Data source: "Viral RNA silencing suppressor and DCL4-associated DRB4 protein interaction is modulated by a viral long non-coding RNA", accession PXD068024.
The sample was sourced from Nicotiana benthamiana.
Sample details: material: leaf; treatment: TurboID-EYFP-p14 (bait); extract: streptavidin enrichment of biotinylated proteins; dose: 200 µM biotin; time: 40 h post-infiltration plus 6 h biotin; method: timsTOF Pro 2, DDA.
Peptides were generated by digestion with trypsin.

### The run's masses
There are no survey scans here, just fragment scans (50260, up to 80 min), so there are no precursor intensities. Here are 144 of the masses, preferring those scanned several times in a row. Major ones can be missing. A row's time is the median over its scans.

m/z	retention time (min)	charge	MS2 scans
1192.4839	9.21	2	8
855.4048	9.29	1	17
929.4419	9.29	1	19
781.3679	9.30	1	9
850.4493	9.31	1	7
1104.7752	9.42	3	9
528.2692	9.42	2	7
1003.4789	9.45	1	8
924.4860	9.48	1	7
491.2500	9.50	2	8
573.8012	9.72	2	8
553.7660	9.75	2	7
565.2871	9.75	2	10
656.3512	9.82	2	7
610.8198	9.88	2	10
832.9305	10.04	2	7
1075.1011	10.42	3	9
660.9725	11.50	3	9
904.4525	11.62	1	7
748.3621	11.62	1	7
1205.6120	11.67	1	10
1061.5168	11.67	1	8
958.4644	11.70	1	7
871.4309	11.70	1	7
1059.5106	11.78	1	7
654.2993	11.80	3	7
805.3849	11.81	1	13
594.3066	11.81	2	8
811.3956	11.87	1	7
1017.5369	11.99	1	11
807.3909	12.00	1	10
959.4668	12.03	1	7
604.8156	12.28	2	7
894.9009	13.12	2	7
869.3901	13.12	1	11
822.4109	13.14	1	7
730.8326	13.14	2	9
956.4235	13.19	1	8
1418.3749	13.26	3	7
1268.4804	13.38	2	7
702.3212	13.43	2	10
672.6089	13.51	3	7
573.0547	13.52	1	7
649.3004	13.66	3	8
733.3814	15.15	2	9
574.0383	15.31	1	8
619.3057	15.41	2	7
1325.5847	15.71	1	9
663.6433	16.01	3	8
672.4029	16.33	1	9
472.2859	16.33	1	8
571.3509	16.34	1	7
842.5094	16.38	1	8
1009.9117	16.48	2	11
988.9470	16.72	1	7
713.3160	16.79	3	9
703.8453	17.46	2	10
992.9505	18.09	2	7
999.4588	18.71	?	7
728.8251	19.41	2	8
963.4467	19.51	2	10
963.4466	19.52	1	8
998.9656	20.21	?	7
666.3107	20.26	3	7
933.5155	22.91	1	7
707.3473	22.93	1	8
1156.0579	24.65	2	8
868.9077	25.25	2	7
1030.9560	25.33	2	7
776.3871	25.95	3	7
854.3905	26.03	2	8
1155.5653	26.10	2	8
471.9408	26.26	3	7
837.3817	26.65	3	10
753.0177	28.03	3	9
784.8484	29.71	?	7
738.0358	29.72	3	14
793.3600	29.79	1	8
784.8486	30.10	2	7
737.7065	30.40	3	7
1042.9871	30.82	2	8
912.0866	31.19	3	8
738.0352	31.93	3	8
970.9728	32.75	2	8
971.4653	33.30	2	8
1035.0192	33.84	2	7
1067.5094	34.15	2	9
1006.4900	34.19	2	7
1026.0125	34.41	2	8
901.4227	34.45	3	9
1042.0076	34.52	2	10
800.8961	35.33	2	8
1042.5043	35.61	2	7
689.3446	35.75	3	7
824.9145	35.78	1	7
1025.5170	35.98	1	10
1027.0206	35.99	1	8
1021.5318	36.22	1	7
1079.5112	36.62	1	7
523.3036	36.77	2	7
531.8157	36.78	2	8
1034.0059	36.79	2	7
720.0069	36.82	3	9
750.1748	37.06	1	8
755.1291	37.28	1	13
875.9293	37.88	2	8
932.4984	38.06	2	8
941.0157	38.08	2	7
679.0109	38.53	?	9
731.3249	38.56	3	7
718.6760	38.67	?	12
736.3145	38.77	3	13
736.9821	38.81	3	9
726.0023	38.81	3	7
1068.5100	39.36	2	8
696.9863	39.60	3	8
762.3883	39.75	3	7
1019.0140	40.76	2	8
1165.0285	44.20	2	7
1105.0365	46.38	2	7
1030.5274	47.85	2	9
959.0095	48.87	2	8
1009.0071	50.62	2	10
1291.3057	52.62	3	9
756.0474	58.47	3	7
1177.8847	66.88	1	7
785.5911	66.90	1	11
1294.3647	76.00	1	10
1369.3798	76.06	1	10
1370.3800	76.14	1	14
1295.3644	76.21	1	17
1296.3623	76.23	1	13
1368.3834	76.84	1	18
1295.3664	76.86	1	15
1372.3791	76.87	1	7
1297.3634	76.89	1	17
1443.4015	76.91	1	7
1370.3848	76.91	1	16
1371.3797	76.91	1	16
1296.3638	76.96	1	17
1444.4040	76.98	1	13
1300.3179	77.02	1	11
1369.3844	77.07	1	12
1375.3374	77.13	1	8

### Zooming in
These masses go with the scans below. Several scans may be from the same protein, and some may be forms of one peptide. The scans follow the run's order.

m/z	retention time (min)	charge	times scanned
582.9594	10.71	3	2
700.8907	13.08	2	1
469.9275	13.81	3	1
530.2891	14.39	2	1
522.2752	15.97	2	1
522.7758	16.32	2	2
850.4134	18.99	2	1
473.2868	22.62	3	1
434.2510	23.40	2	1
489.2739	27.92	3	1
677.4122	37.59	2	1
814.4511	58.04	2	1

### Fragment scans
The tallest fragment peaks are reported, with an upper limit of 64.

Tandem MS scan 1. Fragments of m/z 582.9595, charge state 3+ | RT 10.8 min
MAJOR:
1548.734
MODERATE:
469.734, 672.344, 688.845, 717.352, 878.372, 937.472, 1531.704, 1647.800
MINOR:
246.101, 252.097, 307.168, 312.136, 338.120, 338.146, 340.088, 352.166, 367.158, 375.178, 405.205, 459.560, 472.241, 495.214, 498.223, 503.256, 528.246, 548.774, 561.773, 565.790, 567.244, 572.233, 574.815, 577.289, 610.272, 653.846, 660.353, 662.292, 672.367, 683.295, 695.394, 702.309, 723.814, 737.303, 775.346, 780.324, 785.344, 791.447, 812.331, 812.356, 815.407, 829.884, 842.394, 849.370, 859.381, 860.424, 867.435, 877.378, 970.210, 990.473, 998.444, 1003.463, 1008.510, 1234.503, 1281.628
Possible identities:
- VVDGPPSSAAGHPEEIGK (90%)
What each peak is: y6 = 672.367 | y7(2+) = 405.205 | y9 = 937.472 | y10 = 1008.510 | y14(2+) = 688.845 | y15(2+) = 717.352 | y16 = 1548.734 | y17 = 1647.800 | y16-NH3 = 1531.704 | y17-H2O(2+) = 815.407 | prec-NH3(3+) = 577.289

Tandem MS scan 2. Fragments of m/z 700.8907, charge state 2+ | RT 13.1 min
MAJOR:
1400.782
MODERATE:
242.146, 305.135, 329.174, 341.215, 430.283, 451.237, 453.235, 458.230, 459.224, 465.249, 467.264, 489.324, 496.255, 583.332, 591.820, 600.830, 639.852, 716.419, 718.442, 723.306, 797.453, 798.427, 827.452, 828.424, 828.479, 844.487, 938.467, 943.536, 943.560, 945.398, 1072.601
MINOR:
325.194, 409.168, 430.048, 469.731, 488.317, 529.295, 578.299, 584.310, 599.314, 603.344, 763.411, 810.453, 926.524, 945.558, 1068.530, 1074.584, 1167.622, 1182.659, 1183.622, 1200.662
Possible identities:
- SLQEVQLDKNVK (99%)
What each peak is: y4 = 488.317 | y5 = 603.344 | y6 = 716.419 | y7 = 844.487 | y8 = 943.560 | y9 = 1072.601 | y10 = 1200.662 | y10(2+) = 600.830 | b4 = 458.230 | b7 = 798.427 | b10(2+) = 578.299 | y7-NH3 = 827.452 | y8-NH3 = 926.524 | y10-H2O = 1182.659 | y10-NH3 = 1183.622 | y10-H2O(2+) = 591.820 | int. VQL = 341.215

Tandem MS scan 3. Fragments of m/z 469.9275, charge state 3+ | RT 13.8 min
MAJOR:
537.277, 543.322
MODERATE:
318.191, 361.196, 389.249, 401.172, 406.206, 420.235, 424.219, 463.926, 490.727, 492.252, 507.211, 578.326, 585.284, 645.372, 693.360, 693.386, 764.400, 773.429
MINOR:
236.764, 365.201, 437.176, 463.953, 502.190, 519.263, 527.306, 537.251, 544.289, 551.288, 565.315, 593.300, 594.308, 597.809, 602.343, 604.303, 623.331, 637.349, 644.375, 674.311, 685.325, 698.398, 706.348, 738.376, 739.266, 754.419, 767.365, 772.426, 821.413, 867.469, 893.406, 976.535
Possible identities:
- SHVVNVGATPGLTR (90%)
What each peak is: y3 = 389.249 | y5 = 543.322 | y6 = 644.375 | y8 = 772.426 | b5 = 537.277 | b7 = 693.360 | b8 = 764.400 | y8-H2O = 754.419 | b5-H2O = 519.263 | b9-H2O(2+) = 424.219 | prec-H2O(3+) = 463.926

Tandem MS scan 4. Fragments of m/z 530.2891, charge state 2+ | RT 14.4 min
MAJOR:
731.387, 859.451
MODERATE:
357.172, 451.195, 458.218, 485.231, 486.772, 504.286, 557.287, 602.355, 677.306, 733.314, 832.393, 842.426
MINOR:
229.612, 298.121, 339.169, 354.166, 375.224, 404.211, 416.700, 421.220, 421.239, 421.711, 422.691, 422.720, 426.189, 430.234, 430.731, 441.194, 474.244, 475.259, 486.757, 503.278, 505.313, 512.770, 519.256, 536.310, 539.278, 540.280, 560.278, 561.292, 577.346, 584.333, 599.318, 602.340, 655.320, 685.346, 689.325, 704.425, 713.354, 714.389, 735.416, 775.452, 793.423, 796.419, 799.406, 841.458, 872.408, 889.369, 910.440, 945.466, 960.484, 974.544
Against scan 2, this peptide measures about 341.20 Da lighter. Recurring here: that scan's b4. Shifted by that mass: that scan's y6 to 375.224 (y3 here), y7 to 503.278 (y4 here), y8 to 602.355 (y5 here), y9 to 731.387 (y6 here), y10 to 859.451 (y7 here).
Possible identities:
- SLQEVQLDK (99%)
What each peak is: y3 = 375.224 | y4 = 503.278 | y5 = 602.355 | y6 = 731.387 | y7 = 859.451 | y7(2+) = 430.234 | y8(2+) = 486.772 | b4 = 458.218 | b5 = 557.287 | b6 = 685.346 | y5-H2O = 584.333 | y7-H2O = 841.458 | y7-NH3 = 842.426 | y7-H2O(2+) = 421.220 | y7-NH3(2+) = 421.711 | b4-NH3 = 441.194 | b5-H2O = 539.278 | int. QEVQ = 485.231

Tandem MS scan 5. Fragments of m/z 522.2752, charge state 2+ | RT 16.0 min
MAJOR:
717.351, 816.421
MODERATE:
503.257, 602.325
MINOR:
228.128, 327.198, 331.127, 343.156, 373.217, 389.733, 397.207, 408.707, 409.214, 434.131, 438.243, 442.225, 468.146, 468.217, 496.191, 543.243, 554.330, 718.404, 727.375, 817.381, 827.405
Possible identities:
- GGIVDVDAAAR (99%)
What each peak is: y5 = 503.257 | y6 = 602.325 | y7 = 717.351 | y8 = 816.421 | y8(2+) = 408.707 | b4 = 327.198 | b5 = 442.225 | b8 = 727.375

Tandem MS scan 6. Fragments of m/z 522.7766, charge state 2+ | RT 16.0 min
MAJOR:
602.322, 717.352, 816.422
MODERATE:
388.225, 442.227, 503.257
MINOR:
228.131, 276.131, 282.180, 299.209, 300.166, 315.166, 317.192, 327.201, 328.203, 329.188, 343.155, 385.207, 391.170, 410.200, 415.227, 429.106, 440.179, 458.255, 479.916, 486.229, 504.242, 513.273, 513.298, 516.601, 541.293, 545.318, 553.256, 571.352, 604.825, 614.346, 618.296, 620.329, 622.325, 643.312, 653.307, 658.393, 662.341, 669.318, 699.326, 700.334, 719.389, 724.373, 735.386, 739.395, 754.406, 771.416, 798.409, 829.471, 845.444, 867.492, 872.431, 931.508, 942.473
Possible identities:
- GGIVDVDAAAR isolated at M+1 (99%)
What each peak is: y3 = 317.192 | y4 = 388.225 | y5 = 503.257 | y6 = 602.322 | y7 = 717.352 | y8 = 816.422 | b3 = 228.131 | b4 = 327.201 | b5 = 442.227 | b6 = 541.293 | b9 = 798.409 | y3-NH3 = 300.166 | y5-NH3 = 486.229 | y7-H2O = 699.326 | y7-NH3 = 700.334 | a6 = 513.298 | prec-H2O(2+) = 513.273 | int. GIVD = 385.207

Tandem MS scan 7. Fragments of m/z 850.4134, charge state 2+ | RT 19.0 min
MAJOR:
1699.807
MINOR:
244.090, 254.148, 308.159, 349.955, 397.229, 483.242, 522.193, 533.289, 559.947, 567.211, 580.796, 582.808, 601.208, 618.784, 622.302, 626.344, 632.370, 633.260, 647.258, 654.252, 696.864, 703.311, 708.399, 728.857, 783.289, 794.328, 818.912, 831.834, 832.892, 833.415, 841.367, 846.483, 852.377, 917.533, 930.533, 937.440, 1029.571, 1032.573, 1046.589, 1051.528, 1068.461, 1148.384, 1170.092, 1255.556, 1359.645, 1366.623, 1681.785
Possible identities:
- NEGEHSEATIVSELGK (90%)
What each peak is: y5 = 533.289 | y6 = 632.370 | y8 = 846.483 | y9 = 917.533 | y10 = 1046.589 | y14(2+) = 728.857 | b2 = 244.090 | b5 = 567.211 | b6 = 654.252 | b7 = 783.289 | b10 = 1068.461 | b12-H2O(2+) = 618.784 | prec = 1699.807

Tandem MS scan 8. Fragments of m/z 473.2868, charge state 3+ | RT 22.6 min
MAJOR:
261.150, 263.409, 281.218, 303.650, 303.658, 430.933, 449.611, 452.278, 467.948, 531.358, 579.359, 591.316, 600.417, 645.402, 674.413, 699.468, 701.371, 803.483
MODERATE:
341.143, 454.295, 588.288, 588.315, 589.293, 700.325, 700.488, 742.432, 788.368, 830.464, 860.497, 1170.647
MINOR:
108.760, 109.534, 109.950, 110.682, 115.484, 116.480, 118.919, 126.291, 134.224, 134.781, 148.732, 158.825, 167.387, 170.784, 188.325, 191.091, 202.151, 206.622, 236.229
Possible identities:
- AGPDKHLVLLLNK (99%)
What each peak is: y5 = 600.417 | y6 = 699.468 | y11(2+) = 645.402 | y12(3+) = 449.611 | b4 = 341.143 | b6(2+) = 303.650 | b11(2+) = 579.359 | b6-H2O = 588.288 | b7-H2O = 701.371

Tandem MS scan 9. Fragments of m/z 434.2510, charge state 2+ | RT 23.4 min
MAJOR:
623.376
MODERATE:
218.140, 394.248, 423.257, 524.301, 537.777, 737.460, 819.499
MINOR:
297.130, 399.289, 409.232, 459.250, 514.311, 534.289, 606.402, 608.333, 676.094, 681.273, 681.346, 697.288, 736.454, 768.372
Possible identities:
- MLVTIYK (98%)
What each peak is: y3 = 423.257 | y4 = 524.301 | y5 = 623.376 | y6 = 736.454

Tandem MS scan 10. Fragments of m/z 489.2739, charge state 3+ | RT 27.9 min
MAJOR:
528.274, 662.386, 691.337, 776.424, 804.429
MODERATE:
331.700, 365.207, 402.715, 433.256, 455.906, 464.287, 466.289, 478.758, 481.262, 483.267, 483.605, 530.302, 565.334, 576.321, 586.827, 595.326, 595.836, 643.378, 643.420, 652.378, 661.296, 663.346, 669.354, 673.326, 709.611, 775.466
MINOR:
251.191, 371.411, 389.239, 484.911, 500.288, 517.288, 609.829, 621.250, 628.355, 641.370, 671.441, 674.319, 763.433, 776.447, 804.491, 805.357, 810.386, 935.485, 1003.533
Possible identities:
- YLREELPTVAFK (99%)
What each peak is: y4 = 464.287 | y5 = 565.334 | y6 = 662.386 | y6(2+) = 331.700 | y7 = 775.466 | y9(2+) = 517.288 | y10(2+) = 595.326 | b3 = 433.256 | b5 = 691.337 | b6 = 804.429 | b6(2+) = 402.715 | b10(2+) = 586.827 | b5-H2O = 673.326 | b5-NH3 = 674.319 | a5 = 663.346 | prec-H2O(3+) = 483.267 | prec-NH3(3+) = 483.605 | int. LREE = 528.274

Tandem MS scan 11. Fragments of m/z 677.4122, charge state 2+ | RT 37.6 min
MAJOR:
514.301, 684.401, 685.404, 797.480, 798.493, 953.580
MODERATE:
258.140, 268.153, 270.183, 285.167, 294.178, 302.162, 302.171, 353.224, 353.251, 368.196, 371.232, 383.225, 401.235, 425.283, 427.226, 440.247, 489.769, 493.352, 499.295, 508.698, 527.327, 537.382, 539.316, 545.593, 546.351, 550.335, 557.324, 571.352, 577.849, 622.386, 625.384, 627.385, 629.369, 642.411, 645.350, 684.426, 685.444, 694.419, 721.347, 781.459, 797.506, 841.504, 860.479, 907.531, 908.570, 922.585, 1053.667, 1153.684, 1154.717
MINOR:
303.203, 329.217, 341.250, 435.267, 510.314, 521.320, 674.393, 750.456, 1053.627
Possible identities:
- SITVGVIGLPNVGK (99%)
What each peak is: y3 = 303.203 | y5 = 514.301 | y6 = 627.385 | y7 = 684.401 | y8 = 797.480 | y10 = 953.580 | y12 = 1153.684 | b3 = 302.171 | b4 = 401.235 | b6 = 557.324 | y13-NH3(2+) = 625.384 | b4-H2O = 383.225 | b5-H2O = 440.247 | b6-H2O = 539.316 | int. GVI = 270.183

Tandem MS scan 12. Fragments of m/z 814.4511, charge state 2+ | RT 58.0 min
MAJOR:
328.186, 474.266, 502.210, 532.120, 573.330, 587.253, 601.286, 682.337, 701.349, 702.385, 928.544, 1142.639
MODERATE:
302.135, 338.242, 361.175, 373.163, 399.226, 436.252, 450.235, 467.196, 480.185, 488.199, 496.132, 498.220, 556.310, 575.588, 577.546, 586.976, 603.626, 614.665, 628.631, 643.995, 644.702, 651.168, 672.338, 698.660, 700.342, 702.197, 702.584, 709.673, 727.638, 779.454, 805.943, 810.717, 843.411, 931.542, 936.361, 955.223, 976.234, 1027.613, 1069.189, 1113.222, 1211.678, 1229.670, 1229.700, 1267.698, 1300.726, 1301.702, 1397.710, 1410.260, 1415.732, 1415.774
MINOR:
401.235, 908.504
Possible identities:
- VIDASDVILEVLDAR (95%)
What each peak is: y4 = 474.266 | y5 = 573.330 | y6 = 702.385 | y8 = 928.544 | y9 = 1027.613 | y10 = 1142.639 | y11 = 1229.670 | y12 = 1300.726 | y13 = 1415.732 | b3 = 328.186 | b4 = 399.226 | b6 = 601.286 | b7 = 700.342 | b12 = 1267.698 | y5-NH3 = 556.310 | y11-H2O = 1211.678 | y13-H2O = 1397.710 | b7-H2O = 682.337 | b9-H2O = 908.504 | prec-NH3(2+) = 805.943 | int. SDV = 302.135

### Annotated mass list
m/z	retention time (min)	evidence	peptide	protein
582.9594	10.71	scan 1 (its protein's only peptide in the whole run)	VVDGPPSSAAGHPEEIGK	Pyrophosphate--fructose 6-phosphate 1-phosphotransferase subunit beta (A0A1U7XXK2) (rests on one peptide)
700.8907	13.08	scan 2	SLQEVQLDKNVK	Guanine nucleotide-binding protein-like 3 homolog (A0A1U7XNX2)
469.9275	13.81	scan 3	SHVVNVGATPGLTR	Guanine nucleotide-binding protein-like 3 homolog (A0A1U7XNX2)
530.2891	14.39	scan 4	SLQEVQLDK	Guanine nucleotide-binding protein-like 3 homolog (A0A1U7XNX2)
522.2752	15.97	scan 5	GGIVDVDAAAR	Guanine nucleotide-binding protein-like 3 homolog (A0A1U7XNX2)
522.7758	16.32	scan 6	GGIVDVDAAAR isolated at M+1	Guanine nucleotide-binding protein-like 3 homolog (A0A1U7XNX2)
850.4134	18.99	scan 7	NEGEHSEATIVSELGK	Guanine nucleotide-binding protein-like 3 homolog (A0A1U7XNX2)
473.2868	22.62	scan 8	AGPDKHLVLLLNK	Guanine nucleotide-binding protein-like 3 homolog (A0A1U7XNX2)
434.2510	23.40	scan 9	MLVTIYK	Guanine nucleotide-binding protein-like 3 homolog (A0A1U7XNX2)
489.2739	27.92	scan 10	YLREELPTVAFK	Guanine nucleotide-binding protein-like 3 homolog (A0A1U7XNX2)
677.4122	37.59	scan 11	SITVGVIGLPNVGK	Guanine nucleotide-binding protein-like 3 homolog (A0A1U7XNX2)
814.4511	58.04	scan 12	VIDASDVILEVLDAR	Guanine nucleotide-binding protein-like 3 homolog (A0A1U7XNX2)

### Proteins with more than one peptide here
- Scans 2, 3, 4, 5, 6, 7, 8, 9, 10, 11 and 12: 10 peptides of Guanine nucleotide-binding protein-like 3 homolog (LOC104236425, A0A1U7XNX2, Nicotiana sylvestris). These scans cover residues 147-161, 178-190, 205-216, 270-283, 293-318, 367-373, 397-407 and 428-443 of its 611 residues.